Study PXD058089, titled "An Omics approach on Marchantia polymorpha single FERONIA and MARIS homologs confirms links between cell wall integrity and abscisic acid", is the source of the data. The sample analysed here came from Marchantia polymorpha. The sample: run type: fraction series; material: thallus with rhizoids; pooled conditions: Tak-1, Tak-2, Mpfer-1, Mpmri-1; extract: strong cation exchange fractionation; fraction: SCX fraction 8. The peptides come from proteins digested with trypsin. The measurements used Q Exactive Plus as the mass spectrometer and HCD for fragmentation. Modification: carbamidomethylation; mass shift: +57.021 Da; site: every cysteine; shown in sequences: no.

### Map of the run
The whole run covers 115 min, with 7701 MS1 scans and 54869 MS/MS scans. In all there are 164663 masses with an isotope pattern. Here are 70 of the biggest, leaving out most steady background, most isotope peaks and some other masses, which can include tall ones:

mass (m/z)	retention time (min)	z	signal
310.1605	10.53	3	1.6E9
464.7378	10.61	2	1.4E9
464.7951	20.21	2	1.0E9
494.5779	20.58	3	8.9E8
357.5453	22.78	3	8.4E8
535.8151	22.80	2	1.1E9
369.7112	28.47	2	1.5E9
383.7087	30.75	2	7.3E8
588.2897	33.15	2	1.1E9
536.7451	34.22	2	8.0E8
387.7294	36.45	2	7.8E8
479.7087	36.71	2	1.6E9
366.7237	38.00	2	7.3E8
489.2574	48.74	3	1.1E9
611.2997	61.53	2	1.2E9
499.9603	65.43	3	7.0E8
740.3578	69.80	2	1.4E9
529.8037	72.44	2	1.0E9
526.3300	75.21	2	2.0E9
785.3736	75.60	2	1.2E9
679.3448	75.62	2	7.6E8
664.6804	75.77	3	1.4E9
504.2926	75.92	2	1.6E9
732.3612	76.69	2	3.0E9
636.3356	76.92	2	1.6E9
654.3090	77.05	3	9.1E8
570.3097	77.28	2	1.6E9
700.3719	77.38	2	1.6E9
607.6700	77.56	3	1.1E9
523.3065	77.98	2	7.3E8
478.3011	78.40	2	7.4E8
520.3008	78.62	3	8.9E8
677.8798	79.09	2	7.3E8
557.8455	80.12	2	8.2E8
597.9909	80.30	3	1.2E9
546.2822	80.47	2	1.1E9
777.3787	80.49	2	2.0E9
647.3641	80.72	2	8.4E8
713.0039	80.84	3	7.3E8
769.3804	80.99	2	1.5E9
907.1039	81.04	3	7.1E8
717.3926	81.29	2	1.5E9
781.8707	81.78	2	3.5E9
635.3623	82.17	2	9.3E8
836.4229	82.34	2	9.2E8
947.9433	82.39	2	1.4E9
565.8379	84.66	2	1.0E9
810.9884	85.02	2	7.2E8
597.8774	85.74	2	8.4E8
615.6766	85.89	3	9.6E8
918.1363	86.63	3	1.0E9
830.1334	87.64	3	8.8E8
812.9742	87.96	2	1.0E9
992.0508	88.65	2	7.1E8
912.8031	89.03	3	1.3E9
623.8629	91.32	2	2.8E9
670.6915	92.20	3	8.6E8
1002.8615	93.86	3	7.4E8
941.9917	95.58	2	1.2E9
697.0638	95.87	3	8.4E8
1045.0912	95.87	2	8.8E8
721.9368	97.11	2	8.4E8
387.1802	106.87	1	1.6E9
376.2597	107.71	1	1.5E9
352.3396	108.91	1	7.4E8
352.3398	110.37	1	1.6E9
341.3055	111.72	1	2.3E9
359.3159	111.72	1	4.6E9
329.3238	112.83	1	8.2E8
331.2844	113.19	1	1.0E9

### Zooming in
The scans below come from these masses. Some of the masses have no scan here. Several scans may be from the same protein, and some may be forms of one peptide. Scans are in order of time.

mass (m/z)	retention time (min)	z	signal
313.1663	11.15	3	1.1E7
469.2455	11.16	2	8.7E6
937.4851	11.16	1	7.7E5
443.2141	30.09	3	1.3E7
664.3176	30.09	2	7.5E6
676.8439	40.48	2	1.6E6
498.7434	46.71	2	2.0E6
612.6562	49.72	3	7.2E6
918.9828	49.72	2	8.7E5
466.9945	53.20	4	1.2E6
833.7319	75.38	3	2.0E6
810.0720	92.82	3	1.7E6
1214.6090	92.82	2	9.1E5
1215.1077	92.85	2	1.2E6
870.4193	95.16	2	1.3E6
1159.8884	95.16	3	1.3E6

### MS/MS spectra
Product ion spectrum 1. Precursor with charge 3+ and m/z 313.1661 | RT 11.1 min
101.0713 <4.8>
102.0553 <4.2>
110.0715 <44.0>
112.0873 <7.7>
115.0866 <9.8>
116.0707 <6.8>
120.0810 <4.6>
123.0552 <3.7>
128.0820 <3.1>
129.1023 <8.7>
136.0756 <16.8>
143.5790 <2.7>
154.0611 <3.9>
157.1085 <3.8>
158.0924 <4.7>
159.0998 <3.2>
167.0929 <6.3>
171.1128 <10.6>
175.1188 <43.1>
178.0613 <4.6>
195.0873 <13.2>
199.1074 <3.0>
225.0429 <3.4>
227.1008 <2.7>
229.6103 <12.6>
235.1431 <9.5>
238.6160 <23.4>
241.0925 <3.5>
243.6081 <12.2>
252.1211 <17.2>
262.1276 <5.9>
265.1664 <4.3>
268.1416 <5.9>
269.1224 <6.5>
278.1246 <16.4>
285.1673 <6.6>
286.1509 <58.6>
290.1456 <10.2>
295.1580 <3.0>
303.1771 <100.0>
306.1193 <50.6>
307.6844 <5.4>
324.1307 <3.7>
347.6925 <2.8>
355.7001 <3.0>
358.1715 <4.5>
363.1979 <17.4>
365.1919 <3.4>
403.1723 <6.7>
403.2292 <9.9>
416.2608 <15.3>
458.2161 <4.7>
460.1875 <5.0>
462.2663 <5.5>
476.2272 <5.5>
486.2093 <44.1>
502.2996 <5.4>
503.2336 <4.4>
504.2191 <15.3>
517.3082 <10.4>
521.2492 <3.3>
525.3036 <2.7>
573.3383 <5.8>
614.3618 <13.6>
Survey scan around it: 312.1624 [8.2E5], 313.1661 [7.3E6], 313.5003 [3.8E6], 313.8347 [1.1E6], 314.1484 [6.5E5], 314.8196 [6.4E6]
What each peak is:
* 175.12 = y1
* 303.18 = y2
* 416.26 = y3
* 517.31 = y4
* 614.36 = y5
* 307.68 = y5^2+
* 324.13 = b3
* 157.11 = y1-H2O
* 158.09 = y1-NH3
* 285.17 = y2-H2O
* 286.15 = y2-NH3
* 143.58 = y2-NH3^2+
* 306.12 = b3-H2O
* 403.17 = b4-H2O
* 504.22 = b5-H2O
* 102.06 = a1
* 167.09 = int(GH-CO)
* 171.11 = int(PT-CO)
* 195.09 = int(GH)
* 199.11 = int(PT)
* 101.07 = immonium Q
* 110.07 = immonium H
* 112.09 = immonium R-NH3
Peptide call: EGHPTIQR 0.99
From: CN hydrolase domain-containing protein (AXG93_4461s1350, A0A176WS86)

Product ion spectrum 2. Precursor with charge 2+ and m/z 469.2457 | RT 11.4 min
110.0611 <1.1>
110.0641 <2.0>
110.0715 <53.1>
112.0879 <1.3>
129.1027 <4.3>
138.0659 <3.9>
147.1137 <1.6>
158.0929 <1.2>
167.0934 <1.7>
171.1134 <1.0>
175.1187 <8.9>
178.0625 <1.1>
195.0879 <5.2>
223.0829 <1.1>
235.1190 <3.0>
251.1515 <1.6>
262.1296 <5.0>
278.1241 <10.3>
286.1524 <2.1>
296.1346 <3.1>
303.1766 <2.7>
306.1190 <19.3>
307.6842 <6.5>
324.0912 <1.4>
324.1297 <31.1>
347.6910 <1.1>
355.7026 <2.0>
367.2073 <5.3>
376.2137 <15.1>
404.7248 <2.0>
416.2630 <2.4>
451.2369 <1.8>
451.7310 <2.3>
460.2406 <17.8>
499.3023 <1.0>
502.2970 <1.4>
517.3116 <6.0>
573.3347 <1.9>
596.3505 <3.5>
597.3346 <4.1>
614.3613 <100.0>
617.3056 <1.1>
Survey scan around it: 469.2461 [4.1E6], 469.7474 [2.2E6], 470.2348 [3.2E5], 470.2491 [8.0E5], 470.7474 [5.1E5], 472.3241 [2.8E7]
The same neutral mass as scan 1, in a different charge state and at about the same time. Shared peaks include that scan's b3, y1, y2, y3, y4, y5 and y5^2+.
What each peak is:
* 175.12 = y1
* 303.18 = y2
* 416.26 = y3
* 517.31 = y4
* 614.36 = y5
* 307.68 = y5^2+
* 376.21 = y6^2+
* 404.72 = y7^2+
* 324.13 = b3
* 158.09 = y1-NH3
* 286.15 = y2-NH3
* 499.30 = y4-H2O
* 596.35 = y5-H2O
* 597.33 = y5-NH3
* 367.21 = y6-H2O^2+
* 306.12 = b3-H2O
* 617.31 = b6-H2O
* 296.13 = a3
* 460.24 = precursor-H2O^2+
* 167.09 = int(GH-CO)
* 195.09 = int(GH)
* 235.12 = int(HP)
* 110.07 = immonium H
* 112.09 = immonium R-NH3
Peptide call: EGHPTIQR 0.99
From: CN hydrolase domain-containing protein (AXG93_4461s1350, A0A176WS86)

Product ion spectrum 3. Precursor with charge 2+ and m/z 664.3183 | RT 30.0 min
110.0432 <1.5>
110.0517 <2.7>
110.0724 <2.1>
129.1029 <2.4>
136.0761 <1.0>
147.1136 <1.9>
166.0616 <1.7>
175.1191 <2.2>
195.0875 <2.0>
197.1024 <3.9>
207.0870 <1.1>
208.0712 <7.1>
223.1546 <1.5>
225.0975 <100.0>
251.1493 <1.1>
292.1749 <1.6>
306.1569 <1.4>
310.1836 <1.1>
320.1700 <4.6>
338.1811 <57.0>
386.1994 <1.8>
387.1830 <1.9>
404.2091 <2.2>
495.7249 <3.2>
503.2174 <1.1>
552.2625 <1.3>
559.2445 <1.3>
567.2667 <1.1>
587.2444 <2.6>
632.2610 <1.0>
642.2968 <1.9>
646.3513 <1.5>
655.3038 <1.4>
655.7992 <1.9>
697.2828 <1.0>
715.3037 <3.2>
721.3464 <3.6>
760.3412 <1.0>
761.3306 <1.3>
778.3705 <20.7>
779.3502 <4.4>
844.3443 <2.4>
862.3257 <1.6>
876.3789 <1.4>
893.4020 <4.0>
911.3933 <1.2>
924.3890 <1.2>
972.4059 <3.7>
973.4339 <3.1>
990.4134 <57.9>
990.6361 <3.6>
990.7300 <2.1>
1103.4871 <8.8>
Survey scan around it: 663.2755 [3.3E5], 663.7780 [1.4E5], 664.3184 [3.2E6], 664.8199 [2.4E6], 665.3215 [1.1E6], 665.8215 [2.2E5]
What each peak is:
* 147.11 = y1
* 404.21 = y3
* 567.27 = y4
* 721.35 = y6
* 778.37 = y7
* 893.40 = y8
* 495.72 = y9^2+
* 552.26 = y10^2+
* 225.10 = b2
* 338.18 = b3
* 129.10 = y1-H2O
* 386.20 = y3-H2O
* 387.18 = y3-NH3
* 761.33 = y7-NH3
* 876.38 = y8-NH3
* 973.43 = y9-NH3
* 207.09 = b2-H2O
* 320.17 = b3-H2O
* 197.10 = a2
* 310.18 = a3
* 655.30 = precursor-H2O^2+
* 655.80 = precursor-NH3^2+
* 223.15 = int(HI-CO)
* 251.15 = int(HI)
* 587.24 = int(PDGPGY)
* 110.07 = immonium H
* 136.08 = immonium Y
Peptide call: SHIPDGPGYQEK 0.99
From: CN hydrolase domain-containing protein (AXG93_4461s1350, A0A176WS86)

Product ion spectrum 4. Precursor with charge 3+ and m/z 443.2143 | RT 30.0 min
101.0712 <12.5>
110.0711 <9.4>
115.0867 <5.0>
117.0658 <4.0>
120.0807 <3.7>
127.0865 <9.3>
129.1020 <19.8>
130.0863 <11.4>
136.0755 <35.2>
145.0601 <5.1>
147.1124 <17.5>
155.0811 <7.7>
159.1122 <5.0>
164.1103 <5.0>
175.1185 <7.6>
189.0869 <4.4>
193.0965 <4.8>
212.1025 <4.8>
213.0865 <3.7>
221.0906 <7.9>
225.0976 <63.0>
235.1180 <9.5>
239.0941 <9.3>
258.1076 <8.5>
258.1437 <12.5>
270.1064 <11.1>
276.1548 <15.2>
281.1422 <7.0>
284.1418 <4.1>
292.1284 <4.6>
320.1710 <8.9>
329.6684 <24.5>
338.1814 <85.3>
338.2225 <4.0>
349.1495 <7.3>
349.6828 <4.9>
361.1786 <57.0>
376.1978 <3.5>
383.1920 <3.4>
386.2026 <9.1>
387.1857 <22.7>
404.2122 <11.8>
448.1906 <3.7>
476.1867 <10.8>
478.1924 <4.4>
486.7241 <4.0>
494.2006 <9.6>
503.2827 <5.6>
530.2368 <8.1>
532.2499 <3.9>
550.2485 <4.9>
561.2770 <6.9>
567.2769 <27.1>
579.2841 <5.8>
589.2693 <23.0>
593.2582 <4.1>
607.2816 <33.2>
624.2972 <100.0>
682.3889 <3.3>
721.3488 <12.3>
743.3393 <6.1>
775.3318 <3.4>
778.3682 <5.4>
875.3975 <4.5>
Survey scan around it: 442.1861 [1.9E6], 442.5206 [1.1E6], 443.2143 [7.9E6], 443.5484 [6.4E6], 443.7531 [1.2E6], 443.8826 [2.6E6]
Same neutral mass as scan 3, at another charge and at about the same time. The peaks in common include that scan's b2, b3, y1, y3, y4, y6 and y7.
What each peak is:
* 147.11 = y1
* 276.15 = y2
* 404.21 = y3
* 567.28 = y4
* 284.14 = y4^2+
* 624.30 = y5
* 721.35 = y6
* 361.18 = y6^2+
* 778.37 = y7
* 225.10 = b2
* 338.18 = b3
* 607.28 = b6
* 129.10 = y1-H2O
* 130.09 = y1-NH3
* 258.14 = y2-H2O
* 386.20 = y3-H2O
* 387.19 = y3-NH3
* 550.25 = y4-NH3
* 486.72 = y9-H2O^2+
* 320.17 = b3-H2O
* 532.25 = b5-H2O
* 589.27 = b6-H2O
* 743.34 = b8-H2O
* 579.28 = a6
* 127.09 = int(GP-CO)
* 155.08 = int(GP)
* 193.10 = int(GY-CO)
* 212.10 = int(GPG)
* 213.09 = int(PD)
* 221.09 = int(GY)
* 258.11 = int(QE)
* 270.11 = int(PDG)
* 292.13 = int(YQ)
* 349.15 = int(GYQ)
* 383.19 = int(IPDG)
* 478.19 = int(GYQE)
* 101.07 = immonium Q
* 110.07 = immonium H
* 136.08 = immonium Y
Peptide call: SHIPDGPGYQEK 0.99
From: CN hydrolase domain-containing protein (AXG93_4461s1350, A0A176WS86)

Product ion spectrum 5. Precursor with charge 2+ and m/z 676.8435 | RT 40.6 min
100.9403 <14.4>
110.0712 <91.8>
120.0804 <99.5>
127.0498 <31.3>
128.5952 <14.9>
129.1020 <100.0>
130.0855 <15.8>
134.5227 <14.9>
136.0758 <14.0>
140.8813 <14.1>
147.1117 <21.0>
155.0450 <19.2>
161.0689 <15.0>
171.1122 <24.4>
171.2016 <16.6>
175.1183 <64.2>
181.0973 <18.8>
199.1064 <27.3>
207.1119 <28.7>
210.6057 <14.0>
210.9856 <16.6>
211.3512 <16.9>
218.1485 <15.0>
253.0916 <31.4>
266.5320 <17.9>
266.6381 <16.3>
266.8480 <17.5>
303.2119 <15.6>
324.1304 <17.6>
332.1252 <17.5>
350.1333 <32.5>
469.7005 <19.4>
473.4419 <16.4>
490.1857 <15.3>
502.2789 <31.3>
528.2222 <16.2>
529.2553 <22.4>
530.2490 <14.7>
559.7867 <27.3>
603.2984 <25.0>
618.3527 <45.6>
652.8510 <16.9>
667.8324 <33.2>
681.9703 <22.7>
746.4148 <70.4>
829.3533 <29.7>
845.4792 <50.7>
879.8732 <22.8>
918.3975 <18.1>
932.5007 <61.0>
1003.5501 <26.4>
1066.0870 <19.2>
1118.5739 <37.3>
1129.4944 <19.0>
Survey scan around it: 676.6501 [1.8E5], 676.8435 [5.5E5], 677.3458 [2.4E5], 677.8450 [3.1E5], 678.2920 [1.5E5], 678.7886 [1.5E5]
What each peak is: -
Peptide call: no confident match

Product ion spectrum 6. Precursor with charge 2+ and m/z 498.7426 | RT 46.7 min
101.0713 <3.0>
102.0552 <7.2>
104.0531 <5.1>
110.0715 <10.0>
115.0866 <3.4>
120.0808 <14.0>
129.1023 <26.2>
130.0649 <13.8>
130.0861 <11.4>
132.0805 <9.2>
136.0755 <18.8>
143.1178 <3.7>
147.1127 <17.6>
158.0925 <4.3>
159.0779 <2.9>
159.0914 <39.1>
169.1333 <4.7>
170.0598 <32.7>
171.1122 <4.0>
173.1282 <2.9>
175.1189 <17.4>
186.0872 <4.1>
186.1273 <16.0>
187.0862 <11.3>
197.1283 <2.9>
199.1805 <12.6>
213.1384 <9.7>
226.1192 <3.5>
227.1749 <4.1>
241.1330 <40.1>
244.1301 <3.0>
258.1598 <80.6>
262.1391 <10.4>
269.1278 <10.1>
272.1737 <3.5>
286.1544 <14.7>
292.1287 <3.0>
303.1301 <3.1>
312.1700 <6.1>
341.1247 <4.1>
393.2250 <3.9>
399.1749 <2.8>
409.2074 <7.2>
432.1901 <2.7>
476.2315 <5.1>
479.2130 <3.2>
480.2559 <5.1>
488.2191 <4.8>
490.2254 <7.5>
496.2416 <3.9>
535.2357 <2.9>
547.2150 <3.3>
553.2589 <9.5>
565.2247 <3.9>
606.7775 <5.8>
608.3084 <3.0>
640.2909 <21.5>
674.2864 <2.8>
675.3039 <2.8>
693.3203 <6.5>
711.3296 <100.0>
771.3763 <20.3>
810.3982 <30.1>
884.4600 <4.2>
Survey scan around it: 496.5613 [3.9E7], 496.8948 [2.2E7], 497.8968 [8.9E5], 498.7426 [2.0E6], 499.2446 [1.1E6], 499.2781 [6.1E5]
What each peak is:
* 147.11 = y1
* 262.14 = y2
* 409.21 = y3
* 496.24 = y4
* 553.26 = y5
* 640.29 = y6
* 711.33 = y7
* 810.40 = y8
* 286.15 = b2
* 129.10 = y1-H2O
* 130.09 = y1-NH3
* 244.13 = y2-H2O
* 479.21 = y4-NH3
* 693.32 = y7-H2O
* 258.16 = a2
* 490.23 = precursor-NH3^2+
* 143.12 = int(VA-CO)
* 159.08 = int(AS)
* 171.11 = int(VA)
* 292.13 = int(GSF)
* 303.13 = int(ASGS)
* 120.08 = immonium F
* 159.09 = immonium W
Peptide call: WVASGSFDK 0.99
From: Uncharacterized protein (AXG93_3932s1160, A0A176VJ56)

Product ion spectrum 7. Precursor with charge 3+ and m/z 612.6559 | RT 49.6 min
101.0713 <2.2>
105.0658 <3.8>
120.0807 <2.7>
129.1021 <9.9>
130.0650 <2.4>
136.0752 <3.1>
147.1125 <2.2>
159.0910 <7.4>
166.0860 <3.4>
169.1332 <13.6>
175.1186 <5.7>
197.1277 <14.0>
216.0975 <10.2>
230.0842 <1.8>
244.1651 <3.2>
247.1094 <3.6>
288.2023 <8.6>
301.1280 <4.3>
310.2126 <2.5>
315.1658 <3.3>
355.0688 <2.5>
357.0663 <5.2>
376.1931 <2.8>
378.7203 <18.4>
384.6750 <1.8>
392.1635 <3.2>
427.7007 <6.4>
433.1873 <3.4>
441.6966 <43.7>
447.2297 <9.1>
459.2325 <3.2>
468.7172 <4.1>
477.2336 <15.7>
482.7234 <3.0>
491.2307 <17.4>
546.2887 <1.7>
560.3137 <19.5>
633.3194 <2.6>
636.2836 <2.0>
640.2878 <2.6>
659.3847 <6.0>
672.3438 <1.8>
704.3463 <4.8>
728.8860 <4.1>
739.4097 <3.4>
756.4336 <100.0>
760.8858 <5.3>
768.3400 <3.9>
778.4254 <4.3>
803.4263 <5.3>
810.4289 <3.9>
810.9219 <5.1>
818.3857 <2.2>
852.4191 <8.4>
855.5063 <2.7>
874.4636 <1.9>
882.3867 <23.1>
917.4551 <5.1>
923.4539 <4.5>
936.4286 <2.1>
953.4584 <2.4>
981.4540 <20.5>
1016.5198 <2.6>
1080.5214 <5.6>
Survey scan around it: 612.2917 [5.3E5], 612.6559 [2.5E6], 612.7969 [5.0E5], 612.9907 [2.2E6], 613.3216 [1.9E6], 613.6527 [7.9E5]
What each peak is:
* 175.12 = y1
* 376.19 = y3
* 447.23 = y4
* 560.31 = y5
* 659.38 = y6
* 756.43 = y7
* 378.72 = y7^2+
* 855.51 = y8
* 247.11 = b2
* 640.29 = b6
* 768.34 = b8
* 384.68 = b8^2+
* 882.39 = b9
* 441.70 = b9^2+
* 981.45 = b10
* 491.23 = b10^2+
* 1080.52 = b11
* 739.41 = y7-NH3
* 704.35 = b8-CH4SO
* 818.39 = b9-CH4SO
* 433.19 = b9-NH3^2+
* 917.46 = b10-CH4SO
* 1016.52 = b11-CH4SO
* 953.46 = a10
* 169.13 = int(VP-CO)
* 197.13 = int(VP)
* 310.21 = int(PVI)
* 101.07 = immonium Q
Peptide call: VM[Oxidation]QGHAGANVVPVIASNR 0.99
From: CN hydrolase domain-containing protein (AXG93_4461s1350, A0A176WS86)
Likely co-fragmented peptide: VSHVVEGQQAGLSIEER, 3+, precursor 613.32. Ions: y4 546.29, y5 633.32, y7 803.43, y8 874.46

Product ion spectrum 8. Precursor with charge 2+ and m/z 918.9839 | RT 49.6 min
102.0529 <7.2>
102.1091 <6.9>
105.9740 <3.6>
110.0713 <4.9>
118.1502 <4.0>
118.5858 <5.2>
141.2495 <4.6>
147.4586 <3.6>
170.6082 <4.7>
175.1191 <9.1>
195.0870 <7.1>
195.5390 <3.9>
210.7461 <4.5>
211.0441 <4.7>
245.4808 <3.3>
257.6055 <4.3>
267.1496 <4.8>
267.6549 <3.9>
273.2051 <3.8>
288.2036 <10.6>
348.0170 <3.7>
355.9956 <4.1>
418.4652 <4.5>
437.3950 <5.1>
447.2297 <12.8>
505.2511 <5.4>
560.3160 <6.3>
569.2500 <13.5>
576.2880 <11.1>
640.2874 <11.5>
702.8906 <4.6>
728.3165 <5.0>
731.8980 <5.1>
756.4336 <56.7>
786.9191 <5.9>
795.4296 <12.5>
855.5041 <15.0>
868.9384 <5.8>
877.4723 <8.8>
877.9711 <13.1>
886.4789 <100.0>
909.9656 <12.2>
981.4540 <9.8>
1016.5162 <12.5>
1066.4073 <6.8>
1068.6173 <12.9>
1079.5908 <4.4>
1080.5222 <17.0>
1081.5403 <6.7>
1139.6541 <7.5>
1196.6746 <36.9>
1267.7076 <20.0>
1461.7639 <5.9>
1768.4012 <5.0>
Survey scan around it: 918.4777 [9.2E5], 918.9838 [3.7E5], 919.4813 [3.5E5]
What each peak is:
* 175.12 = y1
* 447.23 = y4
* 560.32 = y5
* 756.43 = y7
* 855.50 = y8
* 1068.62 = y10
* 1139.65 = y11
* 1196.67 = y12
* 1267.71 = y13
* 702.89 = y14^2+
* 795.43 = y16^2+
* 868.94 = y17^2+
* 569.25 = b5
* 640.29 = b6
* 981.45 = b10
* 1080.52 = b11
* 786.92 = y16-NH3^2+
* 505.25 = b5-CH4SO
* 576.29 = b6-CH4SO
* 886.48 = precursor-CH4SO^2+
* 909.97 = precursor-NH3^2+
* 195.09 = int(GH)
* 110.07 = immonium H
Peptide call: VM[Oxidation]QGHAGANVVPVIASNR with an M+1 precursor 0.99
From: CN hydrolase domain-containing protein (AXG93_4461s1350, A0A176WS86)

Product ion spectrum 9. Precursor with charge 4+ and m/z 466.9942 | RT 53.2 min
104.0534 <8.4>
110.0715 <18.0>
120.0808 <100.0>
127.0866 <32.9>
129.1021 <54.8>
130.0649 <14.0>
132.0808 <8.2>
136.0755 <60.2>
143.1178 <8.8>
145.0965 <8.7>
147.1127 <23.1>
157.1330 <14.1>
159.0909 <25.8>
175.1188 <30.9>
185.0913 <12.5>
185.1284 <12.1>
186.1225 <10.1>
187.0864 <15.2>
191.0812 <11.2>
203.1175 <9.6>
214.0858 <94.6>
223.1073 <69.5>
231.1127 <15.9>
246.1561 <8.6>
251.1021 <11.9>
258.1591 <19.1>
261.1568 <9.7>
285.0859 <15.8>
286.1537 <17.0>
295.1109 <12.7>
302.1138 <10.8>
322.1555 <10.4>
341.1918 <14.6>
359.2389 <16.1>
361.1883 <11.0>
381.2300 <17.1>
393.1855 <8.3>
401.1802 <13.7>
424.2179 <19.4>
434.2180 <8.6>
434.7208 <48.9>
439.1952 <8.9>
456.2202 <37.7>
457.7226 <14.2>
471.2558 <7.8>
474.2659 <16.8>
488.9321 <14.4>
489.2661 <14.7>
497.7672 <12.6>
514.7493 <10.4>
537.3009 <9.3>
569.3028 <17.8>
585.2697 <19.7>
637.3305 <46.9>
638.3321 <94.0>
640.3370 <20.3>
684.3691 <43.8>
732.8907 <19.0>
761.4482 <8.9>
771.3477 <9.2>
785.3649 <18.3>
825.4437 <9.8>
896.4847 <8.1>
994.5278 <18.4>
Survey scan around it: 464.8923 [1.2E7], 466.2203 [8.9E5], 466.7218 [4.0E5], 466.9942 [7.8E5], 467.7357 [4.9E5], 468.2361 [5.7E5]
What each peak is:
* 147.11 = y1
* 341.19 = y3
* 456.22 = y4
* 569.30 = y5
* 640.34 = y6
* 994.53 = y10
* 497.77 = y10^2+
* 684.37 = y14^2+
* 732.89 = y15^2+
* 488.93 = y15^3+
* 286.15 = b2
* 401.18 = b3
* 585.27 = b5
* 129.10 = y1-H2O
* 439.20 = y4-NH3
* 258.16 = a2
* 471.26 = int(PSTGK)
* 110.07 = immonium H
* 159.09 = immonium W
* 489.27 = y15^3+ isotope
Peptide call: VWDPSTGKPTGVALN[Deamidated]GHK 0.98
From: Uncharacterized protein (AXG93_3932s1160, A0A176VJ56)

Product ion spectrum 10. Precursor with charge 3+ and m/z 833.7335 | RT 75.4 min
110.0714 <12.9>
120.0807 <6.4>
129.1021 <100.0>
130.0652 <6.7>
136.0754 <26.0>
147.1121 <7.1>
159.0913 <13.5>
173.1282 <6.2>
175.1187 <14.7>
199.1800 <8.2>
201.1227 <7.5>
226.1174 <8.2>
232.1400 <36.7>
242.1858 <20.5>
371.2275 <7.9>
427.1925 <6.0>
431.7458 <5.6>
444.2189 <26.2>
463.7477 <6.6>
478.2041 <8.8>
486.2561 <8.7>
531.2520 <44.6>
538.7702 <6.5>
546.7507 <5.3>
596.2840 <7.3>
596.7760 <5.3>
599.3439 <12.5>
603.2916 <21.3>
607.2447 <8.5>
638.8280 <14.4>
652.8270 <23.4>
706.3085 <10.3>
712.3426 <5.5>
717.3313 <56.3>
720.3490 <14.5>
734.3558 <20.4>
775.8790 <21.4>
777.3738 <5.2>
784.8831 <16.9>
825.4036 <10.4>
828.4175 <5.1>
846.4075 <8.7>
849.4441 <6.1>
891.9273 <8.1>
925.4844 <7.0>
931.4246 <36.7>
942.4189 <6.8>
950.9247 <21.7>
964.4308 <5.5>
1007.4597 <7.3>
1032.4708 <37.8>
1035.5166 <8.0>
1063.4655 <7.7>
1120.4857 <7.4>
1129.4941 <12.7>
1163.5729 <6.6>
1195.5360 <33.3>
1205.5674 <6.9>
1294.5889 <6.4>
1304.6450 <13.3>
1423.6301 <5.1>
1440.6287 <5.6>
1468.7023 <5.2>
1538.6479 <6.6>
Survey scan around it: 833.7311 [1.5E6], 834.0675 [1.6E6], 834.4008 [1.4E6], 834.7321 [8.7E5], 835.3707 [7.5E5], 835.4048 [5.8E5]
What each peak is:
* 175.12 = y1
* 232.14 = y2
* 444.22 = y4
* 531.25 = y5
* 717.33 = y6
* 931.42 = y8
* 1032.47 = y9
* 1195.54 = y10
* 950.92 = y17^2+
* 1007.46 = y18^2+
* 1129.49 = y20^2+
* 242.19 = b2
* 371.23 = b3
* 486.26 = b4
* 599.34 = b5
* 538.77 = b10^2+
* 1205.57 = b11
* 603.29 = b11^2+
* 1304.65 = b12
* 652.83 = b12^2+
* 734.36 = b13^2+
* 784.88 = b14^2+
* 891.93 = b16^2+
* 427.19 = y4-NH3
* 942.42 = y17-NH3^2+
* 1120.49 = y20-H2O^2+
* 775.88 = b14-H2O^2+
* 825.40 = b15-H2O^2+
* 173.13 = int(TV-CO)
* 201.12 = int(TV)
* 478.20 = int(PGHAD)
* 607.24 = int(PGHADE)
* 110.07 = immonium H
* 136.08 = immonium Y
* 159.09 = immonium W
Peptide call: LKEDLPGHADEVYTVDWSPDGR 0.99
From: Uncharacterized protein (AXG93_3932s1160, A0A176VJ56)

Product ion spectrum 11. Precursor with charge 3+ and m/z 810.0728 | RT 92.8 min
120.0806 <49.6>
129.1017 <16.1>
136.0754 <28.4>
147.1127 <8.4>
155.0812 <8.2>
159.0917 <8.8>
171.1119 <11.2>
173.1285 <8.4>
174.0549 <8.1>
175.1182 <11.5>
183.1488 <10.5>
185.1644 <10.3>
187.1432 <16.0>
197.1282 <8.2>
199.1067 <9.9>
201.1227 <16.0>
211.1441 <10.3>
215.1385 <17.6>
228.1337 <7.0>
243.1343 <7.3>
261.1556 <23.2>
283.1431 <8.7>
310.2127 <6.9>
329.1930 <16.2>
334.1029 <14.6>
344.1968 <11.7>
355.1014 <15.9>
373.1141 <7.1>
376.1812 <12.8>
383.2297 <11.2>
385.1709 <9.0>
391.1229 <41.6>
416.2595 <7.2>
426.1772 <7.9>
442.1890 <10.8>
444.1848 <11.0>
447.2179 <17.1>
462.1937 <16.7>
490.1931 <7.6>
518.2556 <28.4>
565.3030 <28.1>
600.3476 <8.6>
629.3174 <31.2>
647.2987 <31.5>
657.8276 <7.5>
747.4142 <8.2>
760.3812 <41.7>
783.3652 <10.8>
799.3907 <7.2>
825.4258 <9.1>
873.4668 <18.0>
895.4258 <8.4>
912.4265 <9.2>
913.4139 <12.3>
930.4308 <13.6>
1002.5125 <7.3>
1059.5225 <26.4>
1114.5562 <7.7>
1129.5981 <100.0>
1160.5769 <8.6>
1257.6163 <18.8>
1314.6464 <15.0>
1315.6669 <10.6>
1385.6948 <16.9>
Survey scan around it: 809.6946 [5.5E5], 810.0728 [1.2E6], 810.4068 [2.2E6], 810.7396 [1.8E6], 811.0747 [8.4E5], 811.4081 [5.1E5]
What each peak is:
* 147.11 = y1
* 261.16 = y2
* 376.18 = y3
* 447.22 = y4
* 518.26 = y5
* 647.30 = y6
* 760.38 = y7
* 873.47 = y8
* 1002.51 = y9
* 1059.52 = y10
* 1160.58 = y11
* 1257.62 = y12
* 629.32 = y12^2+
* 1314.65 = y13
* 657.83 = y13^2+
* 1385.69 = y14
* 215.14 = b2
* 783.37 = b7
* 930.43 = b8
* 1114.56 = b10
* 129.10 = y1-H2O
* 197.13 = b2-H2O
* 344.20 = b3-H2O
* 912.43 = b8-H2O
* 913.41 = b8-NH3
* 187.14 = a2
* 155.08 = int(GP)
* 171.11 = int(PT-CO)
* 199.11 = int(PT)
* 243.13 = int(EI)
* 385.17 = int(PTGE)
* 120.08 = immonium F
* 136.08 = immonium Y
Peptide call: ITFYGNSFIAGPTGEILEAADNK 0.99
From: CN hydrolase domain-containing protein (AXG93_4461s1350, A0A176WS86)

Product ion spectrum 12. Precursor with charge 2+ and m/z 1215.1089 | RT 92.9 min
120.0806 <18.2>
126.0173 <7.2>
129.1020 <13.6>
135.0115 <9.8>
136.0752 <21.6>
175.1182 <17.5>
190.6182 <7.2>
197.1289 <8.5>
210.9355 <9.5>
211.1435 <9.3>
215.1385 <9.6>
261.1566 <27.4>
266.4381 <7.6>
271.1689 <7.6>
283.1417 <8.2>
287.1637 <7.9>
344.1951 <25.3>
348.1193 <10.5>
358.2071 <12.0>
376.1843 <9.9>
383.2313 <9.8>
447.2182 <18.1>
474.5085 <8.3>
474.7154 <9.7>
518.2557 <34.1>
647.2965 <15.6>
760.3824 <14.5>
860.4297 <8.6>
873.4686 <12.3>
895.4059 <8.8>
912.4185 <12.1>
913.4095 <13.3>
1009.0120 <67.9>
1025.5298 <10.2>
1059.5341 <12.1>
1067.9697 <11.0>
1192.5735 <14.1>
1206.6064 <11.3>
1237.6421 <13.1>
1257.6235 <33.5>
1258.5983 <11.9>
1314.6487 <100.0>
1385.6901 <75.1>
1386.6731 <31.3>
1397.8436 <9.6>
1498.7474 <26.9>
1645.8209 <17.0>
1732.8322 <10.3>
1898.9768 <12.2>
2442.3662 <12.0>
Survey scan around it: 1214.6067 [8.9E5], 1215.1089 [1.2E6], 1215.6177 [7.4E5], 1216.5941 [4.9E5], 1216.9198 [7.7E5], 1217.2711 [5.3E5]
What each peak is:
* 261.16 = y2
* 376.18 = y3
* 447.22 = y4
* 518.26 = y5
* 647.30 = y6
* 760.38 = y7
* 873.47 = y8
* 1059.53 = y10
* 1257.62 = y12
* 1314.65 = y13
* 1385.69 = y14
* 1498.75 = y15
* 1645.82 = y16
* 215.14 = b2
* 129.10 = y1-H2O
* 197.13 = b2-H2O
* 344.20 = b3-H2O
* 912.42 = b8-H2O
* 913.41 = b8-NH3
* 120.08 = immonium F
* 136.08 = immonium Y
Peptide call: ITFYGNSFIAGPTGEILEAADNK with an M+1 precursor 0.99
From: CN hydrolase domain-containing protein (AXG93_4461s1350, A0A176WS86)

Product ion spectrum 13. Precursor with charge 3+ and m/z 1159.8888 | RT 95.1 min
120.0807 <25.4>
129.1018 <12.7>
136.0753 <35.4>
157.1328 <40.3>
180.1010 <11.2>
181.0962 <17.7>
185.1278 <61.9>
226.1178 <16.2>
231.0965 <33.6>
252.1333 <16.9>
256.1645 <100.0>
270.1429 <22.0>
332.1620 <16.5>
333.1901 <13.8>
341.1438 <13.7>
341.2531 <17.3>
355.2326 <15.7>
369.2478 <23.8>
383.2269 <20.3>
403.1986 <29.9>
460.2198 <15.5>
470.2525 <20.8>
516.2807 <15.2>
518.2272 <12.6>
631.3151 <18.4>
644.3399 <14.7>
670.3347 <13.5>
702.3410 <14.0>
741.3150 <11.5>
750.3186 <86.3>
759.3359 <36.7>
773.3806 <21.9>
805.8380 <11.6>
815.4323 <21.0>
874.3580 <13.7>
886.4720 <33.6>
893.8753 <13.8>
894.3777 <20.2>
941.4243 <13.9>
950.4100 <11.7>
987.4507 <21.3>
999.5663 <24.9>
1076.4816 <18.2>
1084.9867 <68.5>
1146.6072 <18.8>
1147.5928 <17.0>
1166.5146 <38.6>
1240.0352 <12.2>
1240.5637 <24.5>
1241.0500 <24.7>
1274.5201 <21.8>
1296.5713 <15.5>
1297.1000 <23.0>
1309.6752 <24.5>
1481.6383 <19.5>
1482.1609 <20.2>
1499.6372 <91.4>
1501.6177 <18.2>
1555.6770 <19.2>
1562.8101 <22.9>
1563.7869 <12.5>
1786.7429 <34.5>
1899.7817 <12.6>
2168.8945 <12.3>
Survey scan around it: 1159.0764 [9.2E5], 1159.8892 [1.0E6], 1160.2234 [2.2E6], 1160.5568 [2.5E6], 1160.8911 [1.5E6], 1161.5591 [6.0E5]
What each peak is:
* 333.19 = y2
* 470.25 = y3
* 759.34 = y6
* 874.36 = y7
* 987.45 = y8
* 1274.52 = y11
* 1499.64 = y13
* 750.32 = y13^2+
* 1786.74 = y16
* 893.88 = y16^2+
* 950.41 = y17^2+
* 1084.99 = y20^2+
* 1166.51 = y21^2+
* 1240.04 = y22^2+
* 1296.57 = y23^2+
* 185.13 = b2
* 256.16 = b3
* 369.25 = b4
* 516.28 = b5
* 644.34 = b7
* 773.38 = b8
* 886.47 = b9
* 1146.61 = b11
* 1309.68 = b12
* 129.10 = y1-H2O
* 1481.64 = y13-H2O
* 741.32 = y13-H2O^2+
* 805.84 = y14-H2O^2+
* 941.42 = y17-H2O^2+
* 1076.48 = y20-NH3^2+
* 157.13 = a2
* 341.25 = a4
* 226.12 = int(PQ)
* 231.10 = int(TE)
* 252.13 = int(PTA-H2O)
* 270.14 = int(PTA)
* 332.16 = int(ALM[Oxidation])
* 341.14 = int(PQD)
* 383.23 = int(PTAI)
* 120.08 = immonium F
* 136.08 = immonium Y
* 894.38 = y16^2+ isotope
Peptide call: ALALM[Oxidation]GAELLFYPTAIGTEPQDGDLDSSDHWK 0.99
From: CN hydrolase domain-containing protein (AXG93_4461s1350, A0A176WS86)

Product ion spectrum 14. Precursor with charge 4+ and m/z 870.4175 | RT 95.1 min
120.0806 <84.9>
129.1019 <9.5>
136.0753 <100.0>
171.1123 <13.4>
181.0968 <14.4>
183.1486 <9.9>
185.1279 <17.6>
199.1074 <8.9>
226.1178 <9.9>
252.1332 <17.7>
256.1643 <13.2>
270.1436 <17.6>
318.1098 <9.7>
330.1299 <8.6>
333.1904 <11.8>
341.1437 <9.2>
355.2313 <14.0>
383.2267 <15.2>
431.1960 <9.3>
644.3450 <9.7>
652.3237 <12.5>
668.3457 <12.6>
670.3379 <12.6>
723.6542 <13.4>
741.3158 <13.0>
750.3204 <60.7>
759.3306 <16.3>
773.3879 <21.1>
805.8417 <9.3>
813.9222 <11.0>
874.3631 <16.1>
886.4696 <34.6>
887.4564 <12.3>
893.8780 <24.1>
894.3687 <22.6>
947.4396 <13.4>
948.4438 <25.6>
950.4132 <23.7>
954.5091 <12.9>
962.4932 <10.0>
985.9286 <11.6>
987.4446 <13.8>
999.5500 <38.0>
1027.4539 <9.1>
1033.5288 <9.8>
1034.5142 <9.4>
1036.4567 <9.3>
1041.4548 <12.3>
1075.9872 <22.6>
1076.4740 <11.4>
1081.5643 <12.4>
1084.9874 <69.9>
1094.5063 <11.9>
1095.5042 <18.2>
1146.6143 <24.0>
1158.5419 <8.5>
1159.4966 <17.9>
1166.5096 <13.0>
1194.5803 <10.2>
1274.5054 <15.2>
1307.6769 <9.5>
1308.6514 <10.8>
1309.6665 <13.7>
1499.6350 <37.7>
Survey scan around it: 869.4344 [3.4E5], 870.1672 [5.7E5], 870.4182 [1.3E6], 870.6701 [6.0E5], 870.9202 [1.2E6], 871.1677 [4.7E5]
What each peak is:
* 333.19 = y2
* 759.33 = y6
* 874.36 = y7
* 987.44 = y8
* 1159.50 = y10
* 1274.51 = y11
* 1499.64 = y13
* 750.32 = y13^2+
* 893.88 = y16^2+
* 950.41 = y17^2+
* 985.93 = y18^2+
* 1036.46 = y19^2+
* 1084.99 = y20^2+
* 723.65 = y20^3+
* 1166.51 = y21^2+
* 185.13 = b2
* 256.16 = b3
* 644.35 = b7
* 773.39 = b8
* 886.47 = b9
* 999.55 = b10
* 1146.61 = b11
* 1309.67 = b12
* 129.10 = y1-H2O
* 741.32 = y13-H2O^2+
* 805.84 = y14-H2O^2+
* 1027.45 = y19-H2O^2+
* 1075.99 = y20-H2O^2+
* 1076.47 = y20-NH3^2+
* 171.11 = int(IG)
* 181.10 = int(PT-H2O)
* 199.11 = int(PT)
* 226.12 = int(PQ)
* 252.13 = int(PTA-H2O)
* 270.14 = int(PTA)
* 341.14 = int(PQD)
* 383.23 = int(PTAI)
* 120.08 = immonium F
* 136.08 = immonium Y
Peptide call: ALALM[Oxidation]GAELLFYPTAIGTEPQDGDLDSSDHWK with an M+1 precursor 0.99
From: CN hydrolase domain-containing protein (AXG93_4461s1350, A0A176WS86)

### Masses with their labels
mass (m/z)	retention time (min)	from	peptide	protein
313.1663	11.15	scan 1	EGHPTIQR	CN hydrolase domain-containing protein (A0A176WS86)
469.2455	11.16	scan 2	EGHPTIQR	CN hydrolase domain-containing protein (A0A176WS86)
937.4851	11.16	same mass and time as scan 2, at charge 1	EGHPTIQR	CN hydrolase domain-containing protein (A0A176WS86)
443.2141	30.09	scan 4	SHIPDGPGYQEK	CN hydrolase domain-containing protein (A0A176WS86)
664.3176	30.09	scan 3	SHIPDGPGYQEK	CN hydrolase domain-containing protein (A0A176WS86)
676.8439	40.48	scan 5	unassigned	-
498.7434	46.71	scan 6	WVASGSFDK	Uncharacterized protein (A0A176VJ56)
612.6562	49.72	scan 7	VM[Oxidation]QGHAGANVVPVIASNR	CN hydrolase domain-containing protein (A0A176WS86)
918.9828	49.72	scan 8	VM[Oxidation]QGHAGANVVPVIASNR with an M+1 precursor	CN hydrolase domain-containing protein (A0A176WS86)
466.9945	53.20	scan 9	VWDPSTGKPTGVALN[Deamidated]GHK	Uncharacterized protein (A0A176VJ56)
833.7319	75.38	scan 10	LKEDLPGHADEVYTVDWSPDGR	Uncharacterized protein (A0A176VJ56)
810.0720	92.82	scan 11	ITFYGNSFIAGPTGEILEAADNK	CN hydrolase domain-containing protein (A0A176WS86)
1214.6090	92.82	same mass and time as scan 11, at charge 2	ITFYGNSFIAGPTGEILEAADNK	CN hydrolase domain-containing protein (A0A176WS86)
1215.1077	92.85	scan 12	ITFYGNSFIAGPTGEILEAADNK with an M+1 precursor	CN hydrolase domain-containing protein (A0A176WS86)
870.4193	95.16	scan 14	ALALM[Oxidation]GAELLFYPTAIGTEPQDGDLDSSDHWK with an M+1 precursor	CN hydrolase domain-containing protein (A0A176WS86)
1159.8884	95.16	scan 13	ALALM[Oxidation]GAELLFYPTAIGTEPQDGDLDSSDHWK	CN hydrolase domain-containing protein (A0A176WS86)

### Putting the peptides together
- Scans 1, 2, 3, 4, 7, 8, 11, 12, 13 and 14: 5 peptides of CN hydrolase domain-containing protein (AXG93_4461s1350, A0A176WS86). These scans cover residues 123-130, 174-185, 237-268, 270-287 and 302-324 of its 367 residues.
- Scans 6, 9 and 10: 3 peptides of Uncharacterized protein (AXG93_3932s1160, A0A176VJ56). These scans cover residues 146-163, 344-352 and 406-427 of its 443 residues.